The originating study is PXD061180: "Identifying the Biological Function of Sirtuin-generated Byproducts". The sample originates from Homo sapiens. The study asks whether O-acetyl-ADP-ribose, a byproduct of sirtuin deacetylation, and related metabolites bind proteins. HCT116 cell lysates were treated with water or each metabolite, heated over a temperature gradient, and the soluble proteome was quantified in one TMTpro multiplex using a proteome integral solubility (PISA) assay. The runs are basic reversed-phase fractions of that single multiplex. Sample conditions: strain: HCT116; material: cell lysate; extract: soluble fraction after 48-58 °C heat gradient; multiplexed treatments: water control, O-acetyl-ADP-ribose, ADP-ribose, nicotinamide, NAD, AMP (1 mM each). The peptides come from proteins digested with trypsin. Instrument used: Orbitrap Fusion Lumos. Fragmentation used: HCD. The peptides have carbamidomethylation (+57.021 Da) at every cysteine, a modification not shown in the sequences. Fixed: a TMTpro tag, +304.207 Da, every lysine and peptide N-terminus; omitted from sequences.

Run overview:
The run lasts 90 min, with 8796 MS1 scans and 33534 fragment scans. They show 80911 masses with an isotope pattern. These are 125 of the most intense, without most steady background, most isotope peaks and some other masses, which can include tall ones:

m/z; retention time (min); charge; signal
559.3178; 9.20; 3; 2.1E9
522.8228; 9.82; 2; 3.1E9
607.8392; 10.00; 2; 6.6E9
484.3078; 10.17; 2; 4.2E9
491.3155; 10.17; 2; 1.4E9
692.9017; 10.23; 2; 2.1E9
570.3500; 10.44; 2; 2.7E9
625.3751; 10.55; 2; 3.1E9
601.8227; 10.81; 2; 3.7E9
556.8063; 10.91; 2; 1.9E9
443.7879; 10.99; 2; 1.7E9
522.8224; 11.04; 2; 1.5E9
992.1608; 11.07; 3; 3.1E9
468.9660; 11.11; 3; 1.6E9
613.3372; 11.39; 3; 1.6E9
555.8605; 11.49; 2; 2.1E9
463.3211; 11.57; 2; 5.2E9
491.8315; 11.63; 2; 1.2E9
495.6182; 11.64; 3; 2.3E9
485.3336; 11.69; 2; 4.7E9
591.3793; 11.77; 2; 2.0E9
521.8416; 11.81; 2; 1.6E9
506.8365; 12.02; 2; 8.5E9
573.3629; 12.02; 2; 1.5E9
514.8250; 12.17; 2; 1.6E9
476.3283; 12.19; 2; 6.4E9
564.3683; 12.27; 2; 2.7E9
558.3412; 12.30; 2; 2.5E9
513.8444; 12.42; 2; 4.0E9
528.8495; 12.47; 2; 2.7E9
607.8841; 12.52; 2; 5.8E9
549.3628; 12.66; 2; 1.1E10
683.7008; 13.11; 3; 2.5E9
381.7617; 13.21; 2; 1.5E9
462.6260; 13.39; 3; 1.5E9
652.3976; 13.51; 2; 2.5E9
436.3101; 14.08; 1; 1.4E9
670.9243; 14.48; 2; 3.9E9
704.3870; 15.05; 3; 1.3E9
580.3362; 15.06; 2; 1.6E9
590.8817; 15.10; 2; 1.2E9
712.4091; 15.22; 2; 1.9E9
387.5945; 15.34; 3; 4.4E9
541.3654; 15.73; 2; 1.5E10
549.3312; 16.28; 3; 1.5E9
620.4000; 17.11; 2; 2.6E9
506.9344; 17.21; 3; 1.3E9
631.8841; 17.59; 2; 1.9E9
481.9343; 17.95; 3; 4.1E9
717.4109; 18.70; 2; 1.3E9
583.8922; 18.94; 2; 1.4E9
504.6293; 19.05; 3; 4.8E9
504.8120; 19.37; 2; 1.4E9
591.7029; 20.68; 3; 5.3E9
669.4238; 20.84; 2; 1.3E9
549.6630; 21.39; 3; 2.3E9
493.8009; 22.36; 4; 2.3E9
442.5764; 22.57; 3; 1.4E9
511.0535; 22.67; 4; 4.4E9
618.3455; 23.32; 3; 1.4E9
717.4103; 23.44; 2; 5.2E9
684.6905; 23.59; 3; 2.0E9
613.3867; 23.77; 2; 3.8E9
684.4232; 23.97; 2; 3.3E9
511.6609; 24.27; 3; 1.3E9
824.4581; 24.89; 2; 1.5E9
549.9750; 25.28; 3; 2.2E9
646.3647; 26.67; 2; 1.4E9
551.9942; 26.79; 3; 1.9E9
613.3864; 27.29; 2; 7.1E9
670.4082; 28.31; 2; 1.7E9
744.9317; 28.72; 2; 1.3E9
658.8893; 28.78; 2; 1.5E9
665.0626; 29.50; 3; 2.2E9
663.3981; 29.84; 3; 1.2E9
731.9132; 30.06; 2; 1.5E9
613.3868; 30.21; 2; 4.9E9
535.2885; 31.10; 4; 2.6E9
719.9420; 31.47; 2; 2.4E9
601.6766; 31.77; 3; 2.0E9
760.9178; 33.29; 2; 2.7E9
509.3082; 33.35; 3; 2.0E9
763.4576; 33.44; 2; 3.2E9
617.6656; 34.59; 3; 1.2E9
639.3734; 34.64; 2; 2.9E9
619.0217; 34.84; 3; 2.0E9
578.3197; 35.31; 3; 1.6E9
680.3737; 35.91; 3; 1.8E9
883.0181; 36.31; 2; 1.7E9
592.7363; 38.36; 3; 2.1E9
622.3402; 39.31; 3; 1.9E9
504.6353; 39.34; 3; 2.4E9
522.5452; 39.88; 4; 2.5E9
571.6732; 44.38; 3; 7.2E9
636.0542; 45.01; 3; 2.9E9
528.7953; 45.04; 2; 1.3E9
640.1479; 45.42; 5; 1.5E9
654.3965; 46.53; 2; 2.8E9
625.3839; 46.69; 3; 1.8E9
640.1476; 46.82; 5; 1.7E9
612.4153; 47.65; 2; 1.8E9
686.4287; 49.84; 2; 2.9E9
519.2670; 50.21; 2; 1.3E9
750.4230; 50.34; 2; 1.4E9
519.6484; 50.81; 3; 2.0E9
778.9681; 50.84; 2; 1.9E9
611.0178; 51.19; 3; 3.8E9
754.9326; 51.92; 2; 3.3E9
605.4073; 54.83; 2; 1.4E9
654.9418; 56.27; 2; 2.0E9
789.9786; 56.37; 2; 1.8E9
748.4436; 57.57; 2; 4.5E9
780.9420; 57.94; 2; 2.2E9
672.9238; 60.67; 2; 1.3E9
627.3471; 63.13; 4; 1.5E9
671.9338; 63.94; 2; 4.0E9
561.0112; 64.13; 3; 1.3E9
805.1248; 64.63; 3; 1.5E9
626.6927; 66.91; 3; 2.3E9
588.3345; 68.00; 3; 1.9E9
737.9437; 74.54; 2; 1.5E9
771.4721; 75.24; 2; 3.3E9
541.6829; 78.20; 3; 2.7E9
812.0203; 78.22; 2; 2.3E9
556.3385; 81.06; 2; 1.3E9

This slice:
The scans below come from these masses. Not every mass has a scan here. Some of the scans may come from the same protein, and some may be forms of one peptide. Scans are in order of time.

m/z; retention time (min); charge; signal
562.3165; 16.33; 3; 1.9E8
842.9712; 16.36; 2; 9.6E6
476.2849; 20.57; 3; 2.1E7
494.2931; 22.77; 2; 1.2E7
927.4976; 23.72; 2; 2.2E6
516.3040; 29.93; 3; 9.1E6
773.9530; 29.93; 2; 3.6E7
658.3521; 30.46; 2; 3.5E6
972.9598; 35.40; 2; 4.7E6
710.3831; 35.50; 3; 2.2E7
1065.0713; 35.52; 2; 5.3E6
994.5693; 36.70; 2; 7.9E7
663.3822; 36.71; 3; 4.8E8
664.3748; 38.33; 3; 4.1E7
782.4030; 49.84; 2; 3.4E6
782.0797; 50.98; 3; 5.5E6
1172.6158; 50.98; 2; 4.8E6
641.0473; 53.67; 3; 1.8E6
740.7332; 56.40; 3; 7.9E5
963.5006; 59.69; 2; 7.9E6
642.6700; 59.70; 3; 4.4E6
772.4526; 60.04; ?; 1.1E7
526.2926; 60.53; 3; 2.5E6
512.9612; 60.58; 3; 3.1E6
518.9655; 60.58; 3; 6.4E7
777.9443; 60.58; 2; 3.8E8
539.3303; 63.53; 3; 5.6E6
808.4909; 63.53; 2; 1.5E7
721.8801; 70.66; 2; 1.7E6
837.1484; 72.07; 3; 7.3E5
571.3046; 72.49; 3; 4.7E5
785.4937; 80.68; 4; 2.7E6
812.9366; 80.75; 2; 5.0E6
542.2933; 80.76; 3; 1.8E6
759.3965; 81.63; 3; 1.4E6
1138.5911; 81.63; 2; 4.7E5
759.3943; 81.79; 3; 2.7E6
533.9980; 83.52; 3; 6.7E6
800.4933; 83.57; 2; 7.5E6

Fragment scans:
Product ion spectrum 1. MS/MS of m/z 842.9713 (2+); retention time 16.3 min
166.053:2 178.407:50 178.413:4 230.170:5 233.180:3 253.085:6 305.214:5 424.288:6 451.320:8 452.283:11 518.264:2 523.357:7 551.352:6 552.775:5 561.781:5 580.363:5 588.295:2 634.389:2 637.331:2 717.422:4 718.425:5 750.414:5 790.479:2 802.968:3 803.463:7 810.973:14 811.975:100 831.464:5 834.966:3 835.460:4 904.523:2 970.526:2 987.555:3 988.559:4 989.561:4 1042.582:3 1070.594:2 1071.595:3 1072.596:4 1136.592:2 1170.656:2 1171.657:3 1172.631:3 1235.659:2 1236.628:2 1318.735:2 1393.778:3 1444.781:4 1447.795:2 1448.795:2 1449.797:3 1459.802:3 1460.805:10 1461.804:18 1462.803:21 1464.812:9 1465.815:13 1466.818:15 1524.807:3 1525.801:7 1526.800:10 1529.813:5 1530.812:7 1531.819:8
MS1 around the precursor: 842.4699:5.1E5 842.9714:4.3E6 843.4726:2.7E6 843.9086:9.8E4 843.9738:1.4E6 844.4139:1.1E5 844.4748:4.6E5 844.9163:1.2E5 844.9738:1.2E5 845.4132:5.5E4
Peak annotations:
mz,ion
451.320,y1
580.363,y2
717.422,y3
831.464,y4
987.555,y6
452.283,b1
551.352,b2
970.526,y6-NH3
1070.594,y7-CH4SO
634.389,b3-CH4SO
790.479,b5-CH4SO
904.523,b6-CH4SO
424.288,a1
523.357,a2
810.973,p-CH4SO(2+)
305.214,tag ion
988.559,y6 13C
989.561,y6 13C2
Peptide call: FVM[Oxidation]GVNHEK
Chance of being right: 0.90
Source protein: Glyceraldehyde-3-phosphate dehydrogenase (GAPDH, P04406)

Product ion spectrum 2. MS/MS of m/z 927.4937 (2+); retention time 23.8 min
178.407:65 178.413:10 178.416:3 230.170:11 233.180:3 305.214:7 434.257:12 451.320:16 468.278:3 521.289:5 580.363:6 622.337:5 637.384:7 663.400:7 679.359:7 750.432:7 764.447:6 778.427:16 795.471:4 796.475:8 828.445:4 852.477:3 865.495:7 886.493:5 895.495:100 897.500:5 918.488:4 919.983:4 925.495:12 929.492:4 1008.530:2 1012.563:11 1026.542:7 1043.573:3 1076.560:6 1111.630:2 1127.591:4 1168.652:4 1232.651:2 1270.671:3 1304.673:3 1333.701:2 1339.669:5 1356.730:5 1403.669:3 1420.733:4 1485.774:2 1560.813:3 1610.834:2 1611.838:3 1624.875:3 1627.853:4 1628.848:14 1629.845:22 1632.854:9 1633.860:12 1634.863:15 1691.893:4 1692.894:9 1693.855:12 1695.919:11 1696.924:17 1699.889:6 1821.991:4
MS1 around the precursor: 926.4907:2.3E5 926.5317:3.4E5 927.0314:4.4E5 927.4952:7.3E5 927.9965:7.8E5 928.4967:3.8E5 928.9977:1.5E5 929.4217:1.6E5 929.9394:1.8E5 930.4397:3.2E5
Peak annotations:
mz,ion
451.320,y1
580.363,y2
828.445,y4
929.492,y5
1076.560,y6
1232.651,y8
1333.701,y9
1420.733,y10
434.257,b1
521.289,b2
622.337,b3
679.359,b4
778.427,b5
925.495,b6
1026.542,b7
1127.591,b8
1403.669,b10
663.400,y3-CH4SO
764.447,y4-CH4SO
865.495,y5-CH4SO
1012.563,y6-CH4SO
1111.630,y7-CH4SO
1168.652,y8-CH4SO
1356.730,y10-CH4SO
1008.530,b7-H2O
1339.669,b10-CH4SO
750.432,a5
897.500,a6
895.495,p-CH4SO(2+)
918.488,p-H2O(2+)
305.214,tag ion
Peptide call: ESTGVFTTM[Oxidation]EK
Chance of being right: 0.99
Source protein: Glyceraldehyde-3-phosphate dehydrogenase (GAPDH, P04406)

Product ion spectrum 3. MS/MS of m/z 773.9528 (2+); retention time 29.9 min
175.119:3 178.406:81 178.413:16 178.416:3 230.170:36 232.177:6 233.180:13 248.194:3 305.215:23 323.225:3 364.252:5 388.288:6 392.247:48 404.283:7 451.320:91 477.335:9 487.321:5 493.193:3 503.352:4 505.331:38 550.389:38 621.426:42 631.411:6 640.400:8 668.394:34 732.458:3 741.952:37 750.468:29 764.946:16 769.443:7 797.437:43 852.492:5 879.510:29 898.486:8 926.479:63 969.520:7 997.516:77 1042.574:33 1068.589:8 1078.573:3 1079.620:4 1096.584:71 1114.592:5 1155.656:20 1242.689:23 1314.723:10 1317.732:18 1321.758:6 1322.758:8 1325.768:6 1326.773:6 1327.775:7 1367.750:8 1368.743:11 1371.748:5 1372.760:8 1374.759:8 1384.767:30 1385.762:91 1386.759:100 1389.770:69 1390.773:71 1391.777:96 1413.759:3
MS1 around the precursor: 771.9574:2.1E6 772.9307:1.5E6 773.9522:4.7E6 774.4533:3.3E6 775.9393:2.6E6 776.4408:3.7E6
Peak annotations:
mz,ion
451.320,y1
550.389,y2
621.426,y3
750.468,y4
879.510,y5
1042.574,y6
1155.656,y7
392.247,b1
505.331,b2
668.394,b3
797.437,b4
926.479,b5
997.516,b6
1096.584,b7
732.458,y4-H2O
487.321,b2-H2O
1078.573,b7-H2O
364.252,a1
477.335,a2
640.400,a3
769.443,a4
898.486,a5
969.520,a6
1068.589,a7
764.946,p-H2O(2+)
493.193,internal-YEEA
305.215,tag ion
Peptide call: SLYEEAVK
Chance of being right: 0.99
Source protein: Alpha-2-macroglobulin (A2M, Q7SIH1, Bos taurus), a common contaminant

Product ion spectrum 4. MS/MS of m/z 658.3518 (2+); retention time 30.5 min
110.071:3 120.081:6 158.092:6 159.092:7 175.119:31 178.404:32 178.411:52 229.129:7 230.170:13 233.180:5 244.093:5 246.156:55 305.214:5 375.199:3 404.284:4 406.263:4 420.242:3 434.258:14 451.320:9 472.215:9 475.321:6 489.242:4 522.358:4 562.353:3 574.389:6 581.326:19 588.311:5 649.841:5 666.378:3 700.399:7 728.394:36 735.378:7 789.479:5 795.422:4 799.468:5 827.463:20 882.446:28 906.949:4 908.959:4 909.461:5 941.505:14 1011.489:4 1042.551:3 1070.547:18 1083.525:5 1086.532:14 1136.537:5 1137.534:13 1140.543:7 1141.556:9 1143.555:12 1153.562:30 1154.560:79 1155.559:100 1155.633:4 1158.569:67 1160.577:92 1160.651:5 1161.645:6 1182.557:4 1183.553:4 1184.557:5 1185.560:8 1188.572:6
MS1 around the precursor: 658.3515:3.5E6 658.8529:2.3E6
Peak annotations:
mz,ion
175.119,y1
246.156,y2
375.199,y3
489.242,y4
588.311,y5
735.378,y6
882.446,y7
434.258,b1
581.326,b2
728.394,b3
827.463,b4
941.505,b5
1070.547,b6
158.092,y1-NH3
229.129,y2-NH3
472.215,y4-NH3
406.263,a1
700.399,a3
799.468,a4
1042.551,a6
649.841,p-NH3(2+)
120.081,immonium F
305.214,tag ion
Peptide call: EFFVNEAR
Chance of being right: 0.99
Source protein: Gamma-glutamyl hydrolase (GGH, Q92820)

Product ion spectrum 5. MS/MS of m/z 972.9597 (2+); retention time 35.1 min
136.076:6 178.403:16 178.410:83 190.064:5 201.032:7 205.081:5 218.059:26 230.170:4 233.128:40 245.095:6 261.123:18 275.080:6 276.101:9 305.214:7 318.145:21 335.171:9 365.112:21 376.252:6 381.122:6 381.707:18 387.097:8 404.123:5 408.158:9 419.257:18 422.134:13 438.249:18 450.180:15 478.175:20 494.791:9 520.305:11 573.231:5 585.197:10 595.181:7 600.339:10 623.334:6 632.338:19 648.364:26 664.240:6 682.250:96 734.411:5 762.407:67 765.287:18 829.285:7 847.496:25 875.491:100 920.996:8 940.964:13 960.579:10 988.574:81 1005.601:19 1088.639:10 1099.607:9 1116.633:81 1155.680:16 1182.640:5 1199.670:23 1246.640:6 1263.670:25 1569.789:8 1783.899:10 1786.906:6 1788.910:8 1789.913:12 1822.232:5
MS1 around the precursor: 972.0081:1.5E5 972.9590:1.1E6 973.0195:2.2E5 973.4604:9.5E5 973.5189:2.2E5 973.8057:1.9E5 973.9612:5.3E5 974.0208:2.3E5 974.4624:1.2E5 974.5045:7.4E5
Peak annotations:
mz,ion
205.081,y2
365.112,y3
422.134,y4
585.197,y5
682.250,y6
829.285,y7
419.257,b1
520.305,b2
648.364,b3
762.407,b4
875.491,b5
988.574,b6
1116.633,b7
1263.670,b8
404.123,y4-H2O
664.240,y6-H2O
765.287,y7-CH4SO
1099.607,b7-NH3
1199.670,b8-CH4SO
1246.640,b8-NH3
734.411,a4
847.496,a5
960.579,a6
1088.639,a7
940.964,p-CH4SO(2+)
190.064,internal-GC-CO
218.059,internal-GC
233.128,internal-PY-CO
245.095,internal-M[Oxidation]P
261.123,internal-PY
275.080,internal-GCG
276.101,internal-QM[Oxidation]
318.145,internal-PYG
381.122,internal-YGC
408.158,internal-M[Oxidation]PY
478.175,internal-PYGC
136.076,immonium Y
305.214,tag ion
Peptide call: NTQNLLQM[Oxidation]PYGCGE
Chance of being right: 0.99
Source protein: Alpha-2-macroglobulin (A2M, Q7SIH1, Bos taurus), a common contaminant

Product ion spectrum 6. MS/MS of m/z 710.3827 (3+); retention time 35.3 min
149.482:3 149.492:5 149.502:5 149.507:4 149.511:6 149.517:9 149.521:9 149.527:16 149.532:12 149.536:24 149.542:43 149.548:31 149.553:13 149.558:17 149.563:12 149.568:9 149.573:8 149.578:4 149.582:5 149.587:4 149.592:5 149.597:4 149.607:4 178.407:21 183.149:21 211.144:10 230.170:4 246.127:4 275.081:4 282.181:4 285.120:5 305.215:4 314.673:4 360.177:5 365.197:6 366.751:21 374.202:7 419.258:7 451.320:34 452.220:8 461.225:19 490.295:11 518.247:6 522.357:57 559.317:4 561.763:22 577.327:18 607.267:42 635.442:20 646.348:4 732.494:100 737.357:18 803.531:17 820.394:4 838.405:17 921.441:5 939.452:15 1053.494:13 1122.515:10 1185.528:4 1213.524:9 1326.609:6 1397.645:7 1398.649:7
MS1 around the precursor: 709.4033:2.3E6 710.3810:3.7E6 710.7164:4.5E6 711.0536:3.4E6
Peak annotations:
mz,ion
451.320,y1
522.357,y2
635.442,y3
732.494,y4
366.751,y4(2+)
803.531,y5
419.258,b1
490.295,b2
577.327,b3
737.357,b4
838.405,b5
939.452,b6
1053.494,b7
1213.524,b8
1326.609,b9
1397.645,b10
559.317,b3-H2O
820.394,b5-H2O
921.441,b6-H2O
1185.528,a8
183.149,internal-PL-CO
211.144,internal-PL
275.081,internal-NC
282.181,internal-LAP
305.215,tag ion
1398.649,b10 13C
Peptide call: NASCTTNCLAPLAK
Chance of being right: 0.99
Source protein: Glyceraldehyde-3-phosphate dehydrogenase (GAPDH, P04406) (or a close relative)

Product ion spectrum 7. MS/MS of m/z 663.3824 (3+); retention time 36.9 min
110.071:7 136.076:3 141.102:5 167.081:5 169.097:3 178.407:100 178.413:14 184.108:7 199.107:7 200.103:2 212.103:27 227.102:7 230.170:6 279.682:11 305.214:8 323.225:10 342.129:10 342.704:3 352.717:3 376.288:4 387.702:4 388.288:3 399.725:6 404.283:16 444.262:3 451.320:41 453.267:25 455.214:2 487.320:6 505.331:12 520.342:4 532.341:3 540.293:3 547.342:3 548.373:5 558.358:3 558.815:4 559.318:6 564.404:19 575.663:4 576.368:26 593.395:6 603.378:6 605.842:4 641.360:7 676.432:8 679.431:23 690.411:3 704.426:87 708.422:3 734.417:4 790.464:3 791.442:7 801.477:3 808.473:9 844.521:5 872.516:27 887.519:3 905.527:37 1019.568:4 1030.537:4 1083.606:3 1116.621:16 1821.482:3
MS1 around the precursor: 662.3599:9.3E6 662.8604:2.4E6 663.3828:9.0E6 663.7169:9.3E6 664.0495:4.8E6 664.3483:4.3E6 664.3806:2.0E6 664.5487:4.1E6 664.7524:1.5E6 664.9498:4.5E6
Peak annotations:
mz,ion
451.320,y1
564.404,y2
679.431,y3
808.473,y4
905.527,y5
453.267,y5(2+)
1019.568,y6
1116.621,y7
558.815,y7(2+)
404.283,b1
505.331,b2
576.368,b3
704.426,b4
801.477,b5
872.516,b6
1083.606,b8
790.464,y4-H2O
791.442,y4-NH3
887.519,y5-H2O
444.262,y5-H2O(2+)
487.320,b2-H2O
558.358,b3-H2O
376.288,a1
548.373,a3
676.432,a4
844.521,a6
141.102,internal-PA-CO
169.097,internal-PA
184.108,internal-PN-CO
199.107,internal-PE-CO
200.103,internal-AQ
212.103,internal-PN
227.102,internal-PE
342.129,internal-PED
455.214,internal-PEDL
305.214,tag ion
559.318,y7(2+) 13C
Peptide call: VTAQPAPNPEDLK
Chance of being right: 0.99
Source protein: Alpha-2-macroglobulin (A2M, Q7SIH1, Bos taurus), a common contaminant

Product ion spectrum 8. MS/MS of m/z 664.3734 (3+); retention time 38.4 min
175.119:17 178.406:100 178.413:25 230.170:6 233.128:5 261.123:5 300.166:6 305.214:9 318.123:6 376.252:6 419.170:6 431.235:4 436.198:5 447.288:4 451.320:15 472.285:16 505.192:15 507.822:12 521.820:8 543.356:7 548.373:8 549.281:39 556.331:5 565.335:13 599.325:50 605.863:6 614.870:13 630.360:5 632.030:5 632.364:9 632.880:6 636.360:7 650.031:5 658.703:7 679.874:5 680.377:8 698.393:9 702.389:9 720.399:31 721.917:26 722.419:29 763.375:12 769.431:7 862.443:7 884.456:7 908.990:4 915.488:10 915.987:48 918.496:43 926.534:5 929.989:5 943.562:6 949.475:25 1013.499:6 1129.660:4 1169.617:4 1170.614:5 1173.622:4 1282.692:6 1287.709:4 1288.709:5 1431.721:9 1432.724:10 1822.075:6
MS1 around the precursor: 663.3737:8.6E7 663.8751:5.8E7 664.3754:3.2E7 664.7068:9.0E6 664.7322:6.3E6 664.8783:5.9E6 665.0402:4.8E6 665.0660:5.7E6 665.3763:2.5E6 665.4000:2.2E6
Peak annotations:
mz,ion
175.119,y1
436.198,y3
549.281,y4
763.375,y6
862.443,y7
949.475,y8
1431.721,y13
943.562,b6
472.285,b6(2+)
521.820,b7(2+)
1129.660,b8
565.335,b8(2+)
614.870,b9(2+)
721.917,b11(2+)
908.990,b14(2+)
318.123,y2-NH3
419.170,y3-NH3
543.356,b2-NH3
926.534,b6-NH3
556.331,b8-H2O(2+)
605.863,b9-H2O(2+)
305.214,tag ion
722.419,b11(2+) 13C
1432.724,y13 13C
Peptide call: RVPTANVSVVDLTCR
Chance of being right: 0.99
Source protein: Glyceraldehyde-3-phosphate dehydrogenase (GAPDH, P04406)

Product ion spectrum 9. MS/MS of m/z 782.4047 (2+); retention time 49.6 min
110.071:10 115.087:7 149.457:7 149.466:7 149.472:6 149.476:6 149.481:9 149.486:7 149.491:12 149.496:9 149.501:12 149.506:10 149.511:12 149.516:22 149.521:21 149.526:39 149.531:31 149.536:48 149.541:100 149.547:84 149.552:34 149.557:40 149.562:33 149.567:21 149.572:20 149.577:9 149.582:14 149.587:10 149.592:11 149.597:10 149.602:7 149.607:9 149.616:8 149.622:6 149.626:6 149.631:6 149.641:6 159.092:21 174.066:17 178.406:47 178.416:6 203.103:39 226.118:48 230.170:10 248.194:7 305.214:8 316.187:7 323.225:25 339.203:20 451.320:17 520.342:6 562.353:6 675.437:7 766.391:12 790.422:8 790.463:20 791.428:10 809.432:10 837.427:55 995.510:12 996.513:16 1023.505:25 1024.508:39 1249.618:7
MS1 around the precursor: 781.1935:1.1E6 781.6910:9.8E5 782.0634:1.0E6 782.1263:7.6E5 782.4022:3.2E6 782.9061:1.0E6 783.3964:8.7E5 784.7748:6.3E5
Peak annotations:
mz,ion
203.103,y2
316.187,y3
766.391,b5
837.427,b6
1023.505,b7
809.432,a6
995.510,a7
159.092,immonium W
305.214,tag ion
Peptide call: STSEGAWPQLPS
Chance of being right: 0.40
Source protein: Gasdermin-D (GSDMD, P57764), if the peptide is right

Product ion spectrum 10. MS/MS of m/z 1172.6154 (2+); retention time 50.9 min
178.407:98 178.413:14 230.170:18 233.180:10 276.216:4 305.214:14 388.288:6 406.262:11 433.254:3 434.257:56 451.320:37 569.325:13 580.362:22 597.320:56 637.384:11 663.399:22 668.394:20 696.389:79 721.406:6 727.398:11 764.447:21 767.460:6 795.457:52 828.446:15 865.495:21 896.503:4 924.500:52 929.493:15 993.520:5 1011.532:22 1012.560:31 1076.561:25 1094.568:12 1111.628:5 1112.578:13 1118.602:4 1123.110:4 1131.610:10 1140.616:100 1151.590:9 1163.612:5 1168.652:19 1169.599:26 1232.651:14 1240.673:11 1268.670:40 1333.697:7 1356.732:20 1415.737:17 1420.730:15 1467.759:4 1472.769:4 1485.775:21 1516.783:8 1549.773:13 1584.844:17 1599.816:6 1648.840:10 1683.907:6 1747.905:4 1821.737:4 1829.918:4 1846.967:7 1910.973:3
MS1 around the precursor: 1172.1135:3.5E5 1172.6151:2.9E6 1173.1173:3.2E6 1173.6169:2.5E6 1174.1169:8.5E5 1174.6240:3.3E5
Against scan 2, this peptide measures about 490.24 Da heavier. The peaks in common include scan 2's y1, y2, y4, y5, y6, y8, y9 and y10. Shifted by that mass: scan 2's b2 to 1011.532 (b6 here), b3 to 1112.578 (b7 here), b4 to 1169.599 (b8 here), b5 to 1268.670 (b9 here), b6 to 1415.737 (b10 here).
Peak annotations:
mz,ion
451.320,y1
580.362,y2
727.398,y3
828.446,y4
929.493,y5
1076.561,y6
1232.651,y8
1333.697,y9
1420.730,y10
1549.773,y11
1648.840,y12
1747.905,y13
1910.973,y14
434.257,b1
597.320,b2
696.389,b3
795.457,b4
924.500,b5
1011.532,b6
1112.578,b7
1169.599,b8
1268.670,b9
1415.737,b10
1516.783,b11
663.399,y3-CH4SO
764.447,y4-CH4SO
865.495,y5-CH4SO
1012.560,y6-CH4SO
1111.628,y7-CH4SO
1168.652,y8-CH4SO
1356.732,y10-CH4SO
1485.775,y11-CH4SO
1584.844,y12-CH4SO
1683.907,y13-CH4SO
1846.967,y14-CH4SO
993.520,b6-H2O
1094.568,b7-H2O
1151.590,b8-H2O
1599.816,b12-H2O
1829.918,b14-CH4SO
406.262,a1
569.325,a2
668.394,a3
767.460,a4
896.503,a5
1240.673,a9
1140.616,p-CH4SO(2+)
1163.612,p-H2O(2+)
305.214,tag ion
Peptide call: EYVVESTGVFTTM[Oxidation]EK
Chance of being right: 0.99
Source protein: Glyceraldehyde-3-phosphate dehydrogenase (GAPDH, P04406)

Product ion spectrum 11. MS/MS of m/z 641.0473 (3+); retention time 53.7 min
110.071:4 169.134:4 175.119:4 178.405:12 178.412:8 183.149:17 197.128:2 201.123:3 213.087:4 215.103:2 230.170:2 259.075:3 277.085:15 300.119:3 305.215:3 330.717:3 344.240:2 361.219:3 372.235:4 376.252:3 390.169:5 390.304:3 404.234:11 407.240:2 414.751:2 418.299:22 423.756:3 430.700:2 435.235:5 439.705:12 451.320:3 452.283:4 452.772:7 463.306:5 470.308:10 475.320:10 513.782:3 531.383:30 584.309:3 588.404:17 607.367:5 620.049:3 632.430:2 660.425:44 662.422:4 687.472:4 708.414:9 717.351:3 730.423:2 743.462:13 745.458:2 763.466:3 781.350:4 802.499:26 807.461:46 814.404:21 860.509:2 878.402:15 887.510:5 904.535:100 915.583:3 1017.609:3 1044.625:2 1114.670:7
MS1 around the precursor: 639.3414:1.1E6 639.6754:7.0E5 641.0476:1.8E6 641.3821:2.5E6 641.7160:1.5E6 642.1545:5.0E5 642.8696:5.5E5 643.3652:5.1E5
Peak annotations:
mz,ion
175.119,y1
470.308,y4
607.367,y5
708.414,y6
904.535,y8
452.772,y8(2+)
418.299,b1
531.383,b2
660.425,b3
807.461,b4
887.510,y8-NH3
743.462,b4-CH4SO
390.304,a1
632.430,a3
169.134,internal-PV-CO
197.128,internal-PV
201.123,internal-VT
259.075,internal-EM[Oxidation]-H2O
277.085,internal-EM[Oxidation]
390.169,internal-LEM[Oxidation]
435.235,internal-PVTH
110.071,immonium H
305.215,tag ion
Peptide call: LLEM[Oxidation]PLPVTHPVVR
Chance of being right: 0.99
Source protein: Alpha-2-macroglobulin (A2M, Q7SIH1, Bos taurus), a common contaminant

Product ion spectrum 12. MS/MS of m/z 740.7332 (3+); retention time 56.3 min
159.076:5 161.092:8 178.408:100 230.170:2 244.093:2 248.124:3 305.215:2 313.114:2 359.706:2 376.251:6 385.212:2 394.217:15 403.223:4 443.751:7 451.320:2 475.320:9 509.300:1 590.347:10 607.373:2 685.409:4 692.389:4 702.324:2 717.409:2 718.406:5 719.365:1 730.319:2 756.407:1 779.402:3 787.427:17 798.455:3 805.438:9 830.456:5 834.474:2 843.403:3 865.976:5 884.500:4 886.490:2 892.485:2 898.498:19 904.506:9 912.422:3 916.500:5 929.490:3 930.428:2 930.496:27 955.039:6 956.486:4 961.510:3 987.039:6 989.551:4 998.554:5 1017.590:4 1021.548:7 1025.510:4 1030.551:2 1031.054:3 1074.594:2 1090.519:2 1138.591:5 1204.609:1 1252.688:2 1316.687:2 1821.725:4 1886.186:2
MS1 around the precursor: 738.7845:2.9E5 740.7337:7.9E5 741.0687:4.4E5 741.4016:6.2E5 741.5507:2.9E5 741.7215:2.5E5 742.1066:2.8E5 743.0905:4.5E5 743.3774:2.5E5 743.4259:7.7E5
Peak annotations:
mz,ion
161.092,y2
248.124,y3
1090.519,y10
1316.687,y12
376.251,b1
475.320,b2
590.347,b3
718.406,b4
805.438,b5
904.506,b6
1017.590,b7
717.409,b10(2+)
830.456,b12(2+)
865.976,b13(2+)
930.496,b14(2+)
987.039,b15(2+)
1030.551,b16(2+)
1252.688,y12-CH4SO
787.427,b5-H2O
886.490,b6-H2O
1021.548,b16-H2O(2+)
305.215,tag ion
1031.054,b16(2+) 13C
Peptide call: AVDQSVLLM[Oxidation]RPEAELSAA
Chance of being right: 0.99
Source protein: Alpha-2-macroglobulin (A2M, Q7SIH1, Bos taurus), a common contaminant

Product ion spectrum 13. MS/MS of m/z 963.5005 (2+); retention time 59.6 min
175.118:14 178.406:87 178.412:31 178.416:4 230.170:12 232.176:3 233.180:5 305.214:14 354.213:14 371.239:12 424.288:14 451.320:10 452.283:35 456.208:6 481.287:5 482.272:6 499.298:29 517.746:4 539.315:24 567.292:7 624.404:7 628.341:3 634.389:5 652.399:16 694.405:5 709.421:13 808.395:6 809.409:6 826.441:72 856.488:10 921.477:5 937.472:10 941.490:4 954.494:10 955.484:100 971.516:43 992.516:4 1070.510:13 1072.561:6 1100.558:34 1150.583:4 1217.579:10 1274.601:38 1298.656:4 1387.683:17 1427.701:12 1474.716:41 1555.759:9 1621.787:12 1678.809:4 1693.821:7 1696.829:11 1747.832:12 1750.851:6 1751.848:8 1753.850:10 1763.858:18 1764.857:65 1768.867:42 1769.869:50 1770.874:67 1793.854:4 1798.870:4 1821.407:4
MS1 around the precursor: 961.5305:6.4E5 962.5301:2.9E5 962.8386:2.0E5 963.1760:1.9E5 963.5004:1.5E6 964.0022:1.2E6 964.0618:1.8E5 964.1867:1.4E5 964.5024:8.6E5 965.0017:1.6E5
Peak annotations:
mz,ion
175.118,y1
371.239,y3
499.298,y4
628.341,y5
826.441,y7
955.484,y8
1070.510,y9
1217.579,y10
1274.601,y11
1387.683,y12
1474.716,y13
452.283,b1
539.315,b2
652.399,b3
709.421,b4
856.488,b5
971.516,b6
1100.558,b7
1298.656,b9
1427.701,b10
1555.759,b11
354.213,y3-NH3
481.287,y4-H2O
482.272,y4-NH3
809.409,y7-NH3
937.472,y8-H2O
634.389,b3-H2O
424.288,a1
624.404,a3
1072.561,a7
954.494,p-H2O(2+)
456.208,internal-PTEQ
305.214,tag ion
Peptide call: FSLGFDEPTEQPVR
Chance of being right: 0.99
Source protein: Jupiter microtubule associated homolog 1 (JPT1, Q9UK76)

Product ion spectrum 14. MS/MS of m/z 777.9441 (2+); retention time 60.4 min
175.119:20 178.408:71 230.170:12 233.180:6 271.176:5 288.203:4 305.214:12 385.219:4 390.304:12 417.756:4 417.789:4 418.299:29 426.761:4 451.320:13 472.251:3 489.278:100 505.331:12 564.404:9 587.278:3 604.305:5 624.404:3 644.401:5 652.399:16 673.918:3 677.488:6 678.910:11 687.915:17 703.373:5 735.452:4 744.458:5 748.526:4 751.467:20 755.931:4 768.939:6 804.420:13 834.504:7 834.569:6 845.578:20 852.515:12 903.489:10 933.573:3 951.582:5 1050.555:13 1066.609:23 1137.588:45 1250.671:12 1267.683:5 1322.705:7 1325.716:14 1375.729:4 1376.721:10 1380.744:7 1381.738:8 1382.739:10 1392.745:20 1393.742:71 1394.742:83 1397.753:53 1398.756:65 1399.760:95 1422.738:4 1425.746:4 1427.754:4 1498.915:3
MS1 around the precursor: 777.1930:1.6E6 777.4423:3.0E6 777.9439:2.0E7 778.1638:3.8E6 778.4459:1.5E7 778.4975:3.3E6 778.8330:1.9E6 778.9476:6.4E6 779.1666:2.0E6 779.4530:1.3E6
Peak annotations:
mz,ion
175.119,y1
288.203,y2
489.278,y4
604.305,y5
703.373,y6
804.420,y7
903.489,y8
1050.555,y9
1137.588,y10
418.299,b1
505.331,b2
652.399,b3
751.467,b4
852.515,b5
951.582,b6
1066.609,b7
1267.683,b9
271.176,y2-NH3
385.219,y3-NH3
472.251,y4-NH3
587.278,y5-NH3
834.504,b5-H2O
933.573,b6-H2O
390.304,a1
624.404,a3
768.939,p-H2O(2+)
305.214,tag ion
Peptide call: LSFVTVDSNLR
Chance of being right: 0.99
Source protein: Alpha-2-macroglobulin (A2M, Q7SIH1, Bos taurus), a common contaminant

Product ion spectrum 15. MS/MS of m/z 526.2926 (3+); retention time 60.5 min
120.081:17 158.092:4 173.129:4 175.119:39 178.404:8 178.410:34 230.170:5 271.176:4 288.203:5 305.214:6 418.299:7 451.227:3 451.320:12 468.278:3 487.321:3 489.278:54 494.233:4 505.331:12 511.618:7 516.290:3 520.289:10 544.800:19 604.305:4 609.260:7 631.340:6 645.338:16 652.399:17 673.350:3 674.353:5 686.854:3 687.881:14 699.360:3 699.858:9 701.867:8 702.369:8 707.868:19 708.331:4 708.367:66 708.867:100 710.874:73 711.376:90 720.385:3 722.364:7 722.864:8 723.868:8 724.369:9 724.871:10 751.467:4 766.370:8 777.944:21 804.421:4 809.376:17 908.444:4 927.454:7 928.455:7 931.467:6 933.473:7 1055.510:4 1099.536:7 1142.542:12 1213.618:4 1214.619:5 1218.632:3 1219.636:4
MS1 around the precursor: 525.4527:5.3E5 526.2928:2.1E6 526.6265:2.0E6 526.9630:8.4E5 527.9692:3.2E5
Relative to scan 14, the neutral mass is about 21.98 Da heavier. Recurring here: scan 14's b1, b2, b3, b4, y1, y2 and y4.
Peak annotations:
mz,ion
175.119,y1
288.203,y2
489.278,y4
418.299,b1
505.331,b2
652.399,b3
751.467,b4
158.092,y1-NH3
271.176,y2-NH3
609.260,y5-NH3
708.331,y6-NH3
809.376,y7-NH3
908.444,y8-NH3
1055.510,y9-NH3
1142.542,y10-NH3
487.321,b2-H2O
520.289,p-H2O(3+)
120.081,immonium F
305.214,tag ion
Peptide call: LSFVTVDSNLR, carrying a sodium ion in place of a proton (+21.982 Da) at an undetermined site
Chance of being right: 0.90
Source protein: Alpha-2-macroglobulin (A2M, Q7SIH1, Bos taurus), a common contaminant

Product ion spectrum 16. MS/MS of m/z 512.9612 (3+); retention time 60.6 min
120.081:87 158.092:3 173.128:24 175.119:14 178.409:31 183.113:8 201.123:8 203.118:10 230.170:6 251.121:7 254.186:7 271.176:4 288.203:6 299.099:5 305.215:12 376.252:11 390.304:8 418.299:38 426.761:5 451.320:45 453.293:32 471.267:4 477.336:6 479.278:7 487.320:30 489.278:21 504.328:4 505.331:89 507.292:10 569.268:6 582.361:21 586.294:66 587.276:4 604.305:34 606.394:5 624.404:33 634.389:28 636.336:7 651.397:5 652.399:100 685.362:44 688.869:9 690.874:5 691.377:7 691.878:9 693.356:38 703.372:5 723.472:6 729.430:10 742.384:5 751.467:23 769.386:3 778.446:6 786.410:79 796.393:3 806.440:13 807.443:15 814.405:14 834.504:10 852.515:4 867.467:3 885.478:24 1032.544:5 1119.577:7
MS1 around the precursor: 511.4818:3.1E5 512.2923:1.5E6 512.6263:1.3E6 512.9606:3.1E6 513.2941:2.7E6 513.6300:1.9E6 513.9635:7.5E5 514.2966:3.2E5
Compared with scan 14, this peptide measures about 18.01 Da lighter. Recurring here: that scan's b1, b2, b3, b4, b5, y1, y2 and y4. Moved by the same mass: scan 14's y5 to 586.294, y6 to 685.362, y7 to 786.410, y8 to 885.478, y9 to 1032.544.
Peak annotations:
mz,ion
175.119,y1
288.203,y2
489.278,y4
586.294,y5
685.362,y6
786.410,y7
885.478,y8
1032.544,y9
1119.577,y10
418.299,b1
505.331,b2
652.399,b3
751.467,b4
852.515,b5
158.092,y1-NH3
271.176,y2-NH3
471.267,y4-H2O
569.268,y5-NH3
769.386,y7-NH3
867.467,y8-H2O
487.320,b2-H2O
634.389,b3-H2O
834.504,b5-H2O
390.304,a1
477.336,a2
624.404,a3
723.472,a4
173.128,internal-VT-CO
183.113,internal-VT-H2O
201.123,internal-VT
299.099,internal-D[Dehydrated]SN
120.081,immonium F
305.215,tag ion
Peptide call: LSFVTVD[Dehydrated]SNLR
Chance of being right: 0.85
Source protein: Alpha-2-macroglobulin (A2M, Q7SIH1, Bos taurus), a common contaminant

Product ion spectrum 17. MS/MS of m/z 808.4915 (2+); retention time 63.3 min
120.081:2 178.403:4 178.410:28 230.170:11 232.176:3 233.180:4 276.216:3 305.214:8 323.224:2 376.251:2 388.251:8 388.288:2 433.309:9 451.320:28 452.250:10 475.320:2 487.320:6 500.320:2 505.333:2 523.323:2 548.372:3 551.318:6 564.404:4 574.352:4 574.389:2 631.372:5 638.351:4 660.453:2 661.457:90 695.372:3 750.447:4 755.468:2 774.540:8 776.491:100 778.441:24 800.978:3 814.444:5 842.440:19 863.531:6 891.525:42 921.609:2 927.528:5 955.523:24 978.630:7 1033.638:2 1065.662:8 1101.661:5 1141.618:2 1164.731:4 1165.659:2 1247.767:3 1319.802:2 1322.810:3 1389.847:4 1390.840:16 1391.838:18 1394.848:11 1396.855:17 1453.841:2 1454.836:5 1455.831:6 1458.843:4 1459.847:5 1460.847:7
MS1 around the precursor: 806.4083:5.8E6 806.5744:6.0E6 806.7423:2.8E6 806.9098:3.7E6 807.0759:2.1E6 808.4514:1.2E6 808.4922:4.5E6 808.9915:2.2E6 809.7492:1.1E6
Peak annotations:
mz,ion
451.320,y1
564.404,y2
661.457,y3
774.540,y4
921.609,y5
978.630,y6
1065.662,y7
1164.731,y8
452.250,b1
551.318,b2
638.351,b3
695.372,b4
842.440,b5
955.523,b6
1165.659,b8
433.309,y1-H2O
574.352,y8-NH3(2+)
487.320,b2-CH4SO
631.372,b4-CH4SO
778.441,b5-CH4SO
891.525,b6-CH4SO
1101.661,b8-CH4SO
523.323,a2
814.444,a5
927.528,a6
776.491,p-CH4SO(2+)
120.081,immonium F
305.214,tag ion
Peptide call: M[Oxidation]VSGFIPLK
Chance of being right: 0.99
Source protein: Alpha-2-macroglobulin (A2M, Q7SIH1, Bos taurus) (or a close relative), a common contaminant

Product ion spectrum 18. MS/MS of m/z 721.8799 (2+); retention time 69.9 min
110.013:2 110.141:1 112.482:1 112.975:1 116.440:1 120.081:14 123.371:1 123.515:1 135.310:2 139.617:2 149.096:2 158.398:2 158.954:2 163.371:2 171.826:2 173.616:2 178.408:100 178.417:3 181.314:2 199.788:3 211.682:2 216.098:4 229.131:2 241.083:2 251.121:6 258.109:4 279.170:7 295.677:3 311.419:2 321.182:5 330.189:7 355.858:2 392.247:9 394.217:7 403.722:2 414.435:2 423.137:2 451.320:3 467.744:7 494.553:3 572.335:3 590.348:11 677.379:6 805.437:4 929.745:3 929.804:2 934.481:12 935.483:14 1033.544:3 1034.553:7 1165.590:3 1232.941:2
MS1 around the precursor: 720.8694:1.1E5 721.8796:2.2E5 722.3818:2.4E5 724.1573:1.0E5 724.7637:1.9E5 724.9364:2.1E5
Peak annotations:
mz,ion
279.170,y2
392.247,b1
590.348,b3
677.379,b4
805.437,b5
934.481,b6
1033.544,b7
572.335,b3-H2O
120.081,immonium F
Peptide call: SPTSQEVMFL
Chance of being right: 0.99
Source protein: Alpha-2-macroglobulin (A2M, Q7SIH1, Bos taurus), a common contaminant

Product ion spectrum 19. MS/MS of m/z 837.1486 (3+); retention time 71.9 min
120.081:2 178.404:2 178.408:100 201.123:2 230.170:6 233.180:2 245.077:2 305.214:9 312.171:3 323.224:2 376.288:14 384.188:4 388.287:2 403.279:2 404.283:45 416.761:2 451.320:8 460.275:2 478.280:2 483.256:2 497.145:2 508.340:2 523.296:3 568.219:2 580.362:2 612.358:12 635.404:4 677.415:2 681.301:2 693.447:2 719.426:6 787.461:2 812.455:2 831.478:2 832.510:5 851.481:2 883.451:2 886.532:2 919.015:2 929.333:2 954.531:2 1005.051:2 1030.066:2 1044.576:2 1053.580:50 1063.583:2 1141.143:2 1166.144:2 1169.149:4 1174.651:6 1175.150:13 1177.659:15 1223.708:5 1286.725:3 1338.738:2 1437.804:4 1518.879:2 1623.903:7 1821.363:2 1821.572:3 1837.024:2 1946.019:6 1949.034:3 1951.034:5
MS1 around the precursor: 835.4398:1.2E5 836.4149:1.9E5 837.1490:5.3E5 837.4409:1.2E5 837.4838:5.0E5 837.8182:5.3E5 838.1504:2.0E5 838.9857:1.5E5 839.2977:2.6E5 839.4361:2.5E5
Peak annotations:
mz,ion
451.320,y1
580.362,y2
693.447,y3
1223.708,y7
612.358,y7(2+)
1338.738,y8
1437.804,y9
1623.903,y11
812.455,y11(2+)
1837.024,y13
919.015,y13(2+)
954.531,y14(2+)
1005.051,y15(2+)
1053.580,y16(2+)
404.283,b1
787.461,b5
886.532,b6
1286.725,b10
1030.066,b16(2+)
416.761,y4-NH3(2+)
1044.576,y16-H2O(2+)
376.288,a1
831.478,p-NH3(3+)
384.188,internal-PTAN
483.256,internal-PTANV
305.214,tag ion
Peptide call: VPTANVSVVDLTCRLEK
Chance of being right: 0.99
Source protein: Glyceraldehyde-3-phosphate dehydrogenase (GAPDH, P04406)

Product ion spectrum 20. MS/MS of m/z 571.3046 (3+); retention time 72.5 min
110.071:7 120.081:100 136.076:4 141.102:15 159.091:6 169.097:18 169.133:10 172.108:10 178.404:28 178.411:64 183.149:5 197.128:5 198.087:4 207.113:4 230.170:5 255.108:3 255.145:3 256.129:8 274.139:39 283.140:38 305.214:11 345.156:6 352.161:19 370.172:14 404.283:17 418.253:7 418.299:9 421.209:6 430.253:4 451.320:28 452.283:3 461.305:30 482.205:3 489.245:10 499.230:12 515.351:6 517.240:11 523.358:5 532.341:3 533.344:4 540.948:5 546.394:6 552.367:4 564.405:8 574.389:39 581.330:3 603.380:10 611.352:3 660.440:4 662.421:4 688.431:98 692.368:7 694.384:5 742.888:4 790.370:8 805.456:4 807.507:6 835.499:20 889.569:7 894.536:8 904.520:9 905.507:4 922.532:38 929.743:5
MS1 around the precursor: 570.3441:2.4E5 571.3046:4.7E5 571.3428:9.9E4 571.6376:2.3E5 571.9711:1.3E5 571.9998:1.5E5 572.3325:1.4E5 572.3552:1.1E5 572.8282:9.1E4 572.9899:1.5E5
Peak annotations:
mz,ion
274.139,y3
421.209,y4
790.370,y8
404.283,b1
461.305,b2
574.389,b3
688.431,b4
835.499,b5
922.532,b6
256.129,y3-H2O
904.520,b6-H2O
905.507,b6-NH3
546.394,a3
660.440,a4
807.507,a5
894.536,a6
141.102,internal-PA-CO
169.097,internal-PA
283.140,internal-PGQ
370.172,internal-SPGQ
517.240,internal-PGQSF
120.081,immonium F
305.214,tag ion
Peptide call: VGLNFSPGQSFPAS
Chance of being right: 0.99
Source protein: Alpha-2-macroglobulin (A2M, Q7SIH1, Bos taurus), a common contaminant

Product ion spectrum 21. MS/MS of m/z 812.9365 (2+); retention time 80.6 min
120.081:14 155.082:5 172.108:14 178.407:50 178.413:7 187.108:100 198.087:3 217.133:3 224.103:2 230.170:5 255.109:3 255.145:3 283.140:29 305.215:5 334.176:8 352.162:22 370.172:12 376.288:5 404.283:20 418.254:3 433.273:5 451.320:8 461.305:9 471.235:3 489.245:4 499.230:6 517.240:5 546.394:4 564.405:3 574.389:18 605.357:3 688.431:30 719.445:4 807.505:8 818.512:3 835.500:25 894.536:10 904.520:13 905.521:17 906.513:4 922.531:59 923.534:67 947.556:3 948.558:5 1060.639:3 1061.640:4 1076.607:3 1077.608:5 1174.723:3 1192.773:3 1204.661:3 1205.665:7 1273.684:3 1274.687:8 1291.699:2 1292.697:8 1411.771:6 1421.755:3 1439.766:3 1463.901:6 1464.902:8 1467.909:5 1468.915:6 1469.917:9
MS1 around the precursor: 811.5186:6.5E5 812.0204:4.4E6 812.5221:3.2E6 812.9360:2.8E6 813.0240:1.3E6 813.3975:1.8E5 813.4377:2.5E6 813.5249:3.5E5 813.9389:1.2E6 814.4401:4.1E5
Against scan 20, this peptide measures about 87.03 Da lighter. Shared peaks include scan 20's b1, b2, b3, b4, b5 and b6. Moved by the same mass: that scan's y3 to 187.108 (y2 here), y4 to 334.176 (y3 here).
Peak annotations:
mz,ion
187.108,y2
334.176,y3
404.283,b1
461.305,b2
574.389,b3
688.431,b4
835.500,b5
922.531,b6
1076.607,b8
1204.661,b9
1291.699,b10
904.520,b6-H2O
1273.684,b10-H2O
376.288,a1
546.394,a3
807.505,a5
894.536,a6
155.082,internal-PG
283.140,internal-PGQ
370.172,internal-SPGQ
517.240,internal-PGQSF
120.081,immonium F
305.215,tag ion
923.534,b6 13C
Peptide call: VGLNFSPGQSFPA
Chance of being right: 0.99
Source protein: Alpha-2-macroglobulin (A2M, Q7SIH1, Bos taurus), a common contaminant

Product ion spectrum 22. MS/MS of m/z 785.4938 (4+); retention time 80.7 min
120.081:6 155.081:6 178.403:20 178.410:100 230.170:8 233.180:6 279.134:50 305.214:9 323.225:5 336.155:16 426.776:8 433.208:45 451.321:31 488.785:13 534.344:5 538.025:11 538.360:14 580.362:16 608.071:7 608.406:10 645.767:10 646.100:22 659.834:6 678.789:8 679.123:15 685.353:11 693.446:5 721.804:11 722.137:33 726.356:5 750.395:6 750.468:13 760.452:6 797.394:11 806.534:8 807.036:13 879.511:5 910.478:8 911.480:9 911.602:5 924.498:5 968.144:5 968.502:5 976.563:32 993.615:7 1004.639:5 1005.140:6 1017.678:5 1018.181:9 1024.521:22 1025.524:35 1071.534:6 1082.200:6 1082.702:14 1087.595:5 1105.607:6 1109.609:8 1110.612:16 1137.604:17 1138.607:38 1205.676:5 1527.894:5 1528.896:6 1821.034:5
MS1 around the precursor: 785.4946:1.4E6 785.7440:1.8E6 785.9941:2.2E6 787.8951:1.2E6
Peak annotations:
mz,ion
451.321,y1
580.362,y2
693.446,y3
750.468,y4
879.511,y5
976.563,y6
488.785,y6(2+)
1105.607,y7
1527.894,y11
426.776,b2(2+)
806.534,b6(2+)
538.025,b6(3+)
911.602,b8(2+)
608.071,b8(3+)
968.144,b9(2+)
645.767,b9(3+)
1017.678,b10(2+)
678.789,b10(3+)
1082.200,b11(2+)
721.804,b11(3+)
1087.595,y7-H2O
305.214,tag ion
538.360,b6(3+) 13C
608.406,b8(3+) 13C
646.100,b9(3+) 13C
679.123,b10(3+) 13C
807.036,b6(2+) 13C
1018.181,b10(2+) 13C
1082.702,b11(2+) 13C
1528.896,y11 13C
Peptide call: KDTIIKPLLVEPEGLEK
Chance of being right: 0.99
Source protein: Alpha-2-macroglobulin (A2M, Q7SIH1, Bos taurus), a common contaminant

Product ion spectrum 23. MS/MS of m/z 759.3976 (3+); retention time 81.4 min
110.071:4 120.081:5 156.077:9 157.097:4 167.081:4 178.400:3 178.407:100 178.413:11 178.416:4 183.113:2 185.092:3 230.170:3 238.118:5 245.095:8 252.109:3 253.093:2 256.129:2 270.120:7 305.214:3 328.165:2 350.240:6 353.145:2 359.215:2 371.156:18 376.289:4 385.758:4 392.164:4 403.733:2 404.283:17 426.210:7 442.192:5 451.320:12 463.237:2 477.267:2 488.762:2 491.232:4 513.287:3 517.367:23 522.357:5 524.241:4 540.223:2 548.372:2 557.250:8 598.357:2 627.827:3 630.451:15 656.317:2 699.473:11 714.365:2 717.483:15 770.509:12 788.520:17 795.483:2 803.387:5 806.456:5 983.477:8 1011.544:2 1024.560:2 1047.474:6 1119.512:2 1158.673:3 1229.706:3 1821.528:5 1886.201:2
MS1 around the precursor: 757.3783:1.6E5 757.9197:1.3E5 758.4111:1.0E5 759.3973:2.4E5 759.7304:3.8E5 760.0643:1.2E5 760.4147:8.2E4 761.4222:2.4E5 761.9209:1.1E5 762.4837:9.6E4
Peak annotations:
mz,ion
156.077,y1
270.120,y2
426.210,y4
557.250,y5
656.317,y6
803.387,y7
1047.474,y9
524.241,y9(2+)
404.283,b1
517.367,b2
630.451,b3
717.483,b4
788.520,b5
1158.673,b9
1229.706,b10
252.109,y2-H2O
253.093,y2-NH3
540.223,y5-NH3
983.477,y9-CH4SO
699.473,b4-H2O
770.509,b5-H2O
376.289,a1
157.097,internal-GV
167.081,internal-PS-H2O
185.092,internal-PS
238.118,internal-SAP-H2O
245.095,internal-PM[Oxidation]
256.129,internal-SAP
371.156,internal-PSAD
392.164,internal-PM[Oxidation]F
442.192,internal-PSADA
491.232,internal-PM[Oxidation]FV
110.071,immonium H
120.081,immonium F
305.214,tag ion
Peptide call: VIISAPSADAPM[Oxidation]FVMGVNH
Chance of being right: 0.95
Source protein: Glyceraldehyde-3-phosphate dehydrogenase (GAPDH, P04406)

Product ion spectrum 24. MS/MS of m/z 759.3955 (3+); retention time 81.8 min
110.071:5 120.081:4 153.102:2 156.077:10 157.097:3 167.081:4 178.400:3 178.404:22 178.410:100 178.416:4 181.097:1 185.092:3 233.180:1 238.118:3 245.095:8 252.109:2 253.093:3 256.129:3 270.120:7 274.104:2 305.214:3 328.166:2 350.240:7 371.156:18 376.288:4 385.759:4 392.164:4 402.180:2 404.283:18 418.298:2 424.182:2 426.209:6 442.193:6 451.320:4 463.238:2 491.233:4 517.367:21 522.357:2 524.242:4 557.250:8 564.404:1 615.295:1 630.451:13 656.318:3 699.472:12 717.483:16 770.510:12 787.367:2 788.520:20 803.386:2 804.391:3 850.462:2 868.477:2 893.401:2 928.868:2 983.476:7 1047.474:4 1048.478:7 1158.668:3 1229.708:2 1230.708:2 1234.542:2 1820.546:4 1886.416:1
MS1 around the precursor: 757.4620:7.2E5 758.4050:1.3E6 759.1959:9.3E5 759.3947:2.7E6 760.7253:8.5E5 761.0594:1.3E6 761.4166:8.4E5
Same precursor as scan 23 and at about the same time. The peaks in common include scan 23's y1, y2, y4, y5, y6, y7, y9 and y9(2+).
Peak annotations:
mz,ion
156.077,y1
270.120,y2
426.209,y4
557.250,y5
656.318,y6
803.386,y7
1047.474,y9
524.242,y9(2+)
404.283,b1
517.367,b2
630.451,b3
717.483,b4
788.520,b5
1158.668,b9
1229.708,b10
252.109,y2-H2O
253.093,y2-NH3
983.476,y9-CH4SO
699.472,b4-H2O
770.510,b5-H2O
376.288,a1
238.118,internal-SAP-H2O
256.129,internal-SAP
274.104,internal-SAD
371.156,internal-PSAD
392.164,internal-PM[Oxidation]F
402.180,internal-MGVN
442.193,internal-PSADA
491.233,internal-PM[Oxidation]FV
110.071,immonium H
120.081,immonium F
305.214,tag ion
1230.708,b10 13C
Peptide call: VIISAPSADAPM[Oxidation]FVMGVNH
Chance of being right: 0.98
Source protein: Glyceraldehyde-3-phosphate dehydrogenase (GAPDH, P04406)

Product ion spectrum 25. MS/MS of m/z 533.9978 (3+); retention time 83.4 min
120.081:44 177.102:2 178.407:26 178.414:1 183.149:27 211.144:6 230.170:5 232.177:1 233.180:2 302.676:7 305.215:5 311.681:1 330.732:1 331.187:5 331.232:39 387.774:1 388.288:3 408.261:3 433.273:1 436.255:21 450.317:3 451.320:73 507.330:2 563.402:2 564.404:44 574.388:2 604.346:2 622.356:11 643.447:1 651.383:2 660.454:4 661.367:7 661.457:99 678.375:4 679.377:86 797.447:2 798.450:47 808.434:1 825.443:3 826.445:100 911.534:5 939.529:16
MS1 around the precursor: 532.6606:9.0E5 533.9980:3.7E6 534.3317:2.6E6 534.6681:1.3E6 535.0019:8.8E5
Against scan 17, the neutral mass is about 16.00 Da lighter. Shared peaks include scan 17's y1, y2 and y3. Shifted by that mass: that scan's b1 to 436.255, b3 to 622.356, b4 to 679.377, b5 to 826.445, b6 to 939.529.
Peak annotations:
mz,ion
451.320,y1
564.404,y2
661.457,y3
331.232,y3(2+)
387.774,y4(2+)
436.255,b1
622.356,b3
679.377,b4
826.445,b5
939.529,b6
643.447,y3-H2O
604.346,b3-H2O
661.367,b4-H2O
808.434,b5-H2O
408.261,a1
507.330,a2
651.383,a4
798.450,a5
911.534,a6
183.149,internal-IP-CO
211.144,internal-IP
120.081,immonium F
305.215,tag ion
Peptide call: MVSGFIPLK
Chance of being right: 0.99
Source protein: Alpha-2-macroglobulin (A2M, Q7SIH1, Bos taurus) (or a close relative), a common contaminant

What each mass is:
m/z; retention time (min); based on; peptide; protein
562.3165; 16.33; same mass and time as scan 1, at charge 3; FVM[Oxidation]GVNHEK; GAPDH
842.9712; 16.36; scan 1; FVM[Oxidation]GVNHEK; GAPDH
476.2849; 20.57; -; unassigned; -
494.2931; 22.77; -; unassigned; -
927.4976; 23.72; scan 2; ESTGVFTTM[Oxidation]EK; GAPDH
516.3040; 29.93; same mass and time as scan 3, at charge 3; SLYEEAVK; A2M of Bos taurus, a contaminant
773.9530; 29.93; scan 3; SLYEEAVK; A2M of Bos taurus, a contaminant
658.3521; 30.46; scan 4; EFFVNEAR; GGH
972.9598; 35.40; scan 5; NTQNLLQM[Oxidation]PYGCGE; A2M of Bos taurus, a contaminant
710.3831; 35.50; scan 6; NASCTTNCLAPLAK; GAPDH (or a close relative)
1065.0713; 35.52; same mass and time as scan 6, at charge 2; NASCTTNCLAPLAK; GAPDH (or a close relative)
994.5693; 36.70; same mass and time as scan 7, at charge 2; VTAQPAPNPEDLK; A2M of Bos taurus, a contaminant
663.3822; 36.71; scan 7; VTAQPAPNPEDLK; A2M of Bos taurus, a contaminant
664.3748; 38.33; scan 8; RVPTANVSVVDLTCR; GAPDH
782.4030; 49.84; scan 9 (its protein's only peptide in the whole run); STSEGAWPQLPS (only a guess); GSDMD, if the peptide is right (rests on one peptide)
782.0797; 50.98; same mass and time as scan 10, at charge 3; EYVVESTGVFTTM[Oxidation]EK; GAPDH
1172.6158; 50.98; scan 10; EYVVESTGVFTTM[Oxidation]EK; GAPDH
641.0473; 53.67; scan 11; LLEM[Oxidation]PLPVTHPVVR; A2M of Bos taurus, a contaminant
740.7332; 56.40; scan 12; AVDQSVLLM[Oxidation]RPEAELSAA; A2M of Bos taurus, a contaminant
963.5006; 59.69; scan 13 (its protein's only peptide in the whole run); FSLGFDEPTEQPVR; JPT1 (rests on one peptide)
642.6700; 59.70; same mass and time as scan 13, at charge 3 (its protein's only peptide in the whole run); FSLGFDEPTEQPVR; JPT1 (rests on one peptide)
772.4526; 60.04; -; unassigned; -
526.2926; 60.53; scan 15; LSFVTVDSNLR + a sodium ion in place of a proton (+21.982 Da) (site open); A2M of Bos taurus, a contaminant
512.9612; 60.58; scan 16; LSFVTVD[Dehydrated]SNLR; A2M of Bos taurus, a contaminant
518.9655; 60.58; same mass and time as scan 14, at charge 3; LSFVTVDSNLR; A2M of Bos taurus, a contaminant
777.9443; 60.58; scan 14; LSFVTVDSNLR; A2M of Bos taurus, a contaminant
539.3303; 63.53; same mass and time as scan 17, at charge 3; M[Oxidation]VSGFIPLK; A2M of Bos taurus (or a close relative), a contaminant
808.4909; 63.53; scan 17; M[Oxidation]VSGFIPLK; A2M of Bos taurus (or a close relative), a contaminant
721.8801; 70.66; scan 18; SPTSQEVMFL; A2M of Bos taurus, a contaminant
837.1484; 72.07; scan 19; VPTANVSVVDLTCRLEK; GAPDH
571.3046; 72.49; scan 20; VGLNFSPGQSFPAS; A2M of Bos taurus, a contaminant
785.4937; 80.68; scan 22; KDTIIKPLLVEPEGLEK; A2M of Bos taurus, a contaminant
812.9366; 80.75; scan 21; VGLNFSPGQSFPA; A2M of Bos taurus, a contaminant
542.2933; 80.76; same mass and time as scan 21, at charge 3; VGLNFSPGQSFPA; A2M of Bos taurus, a contaminant
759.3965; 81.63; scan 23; VIISAPSADAPM[Oxidation]FVMGVNH; GAPDH
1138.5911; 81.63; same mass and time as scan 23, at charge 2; VIISAPSADAPM[Oxidation]FVMGVNH; GAPDH
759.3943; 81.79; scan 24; VIISAPSADAPM[Oxidation]FVMGVNH; GAPDH
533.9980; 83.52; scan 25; MVSGFIPLK; A2M of Bos taurus (or a close relative), a contaminant
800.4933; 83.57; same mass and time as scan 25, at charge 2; MVSGFIPLK; A2M of Bos taurus (or a close relative), a contaminant

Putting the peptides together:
- Scans 1, 2, 6, 8, 10, 19, 23 and 24: 7 peptides of Glyceraldehyde-3-phosphate dehydrogenase (GAPDH, P04406). These scans cover residues 93-107, 119-139, 149-162 and 234-251 of its 335 residues. 1 of the peptides could also come from a close relative.
- Scans 3, 5, 7, 11, 12, 14, 15, 16, 17, 18, 20, 21, 22 and 25: 11 peptides of Alpha-2-macroglobulin (A2M, Q7SIH1, Bos taurus), a common contaminant. These scans cover residues 94-103, 350-360, 568-581, 599-616, 897-913, 998-1011, 1146-1159, 1206-1213, 1254-1266 and 1422-1430 of its 1510 residues. 1 of the peptides could also come from a close relative.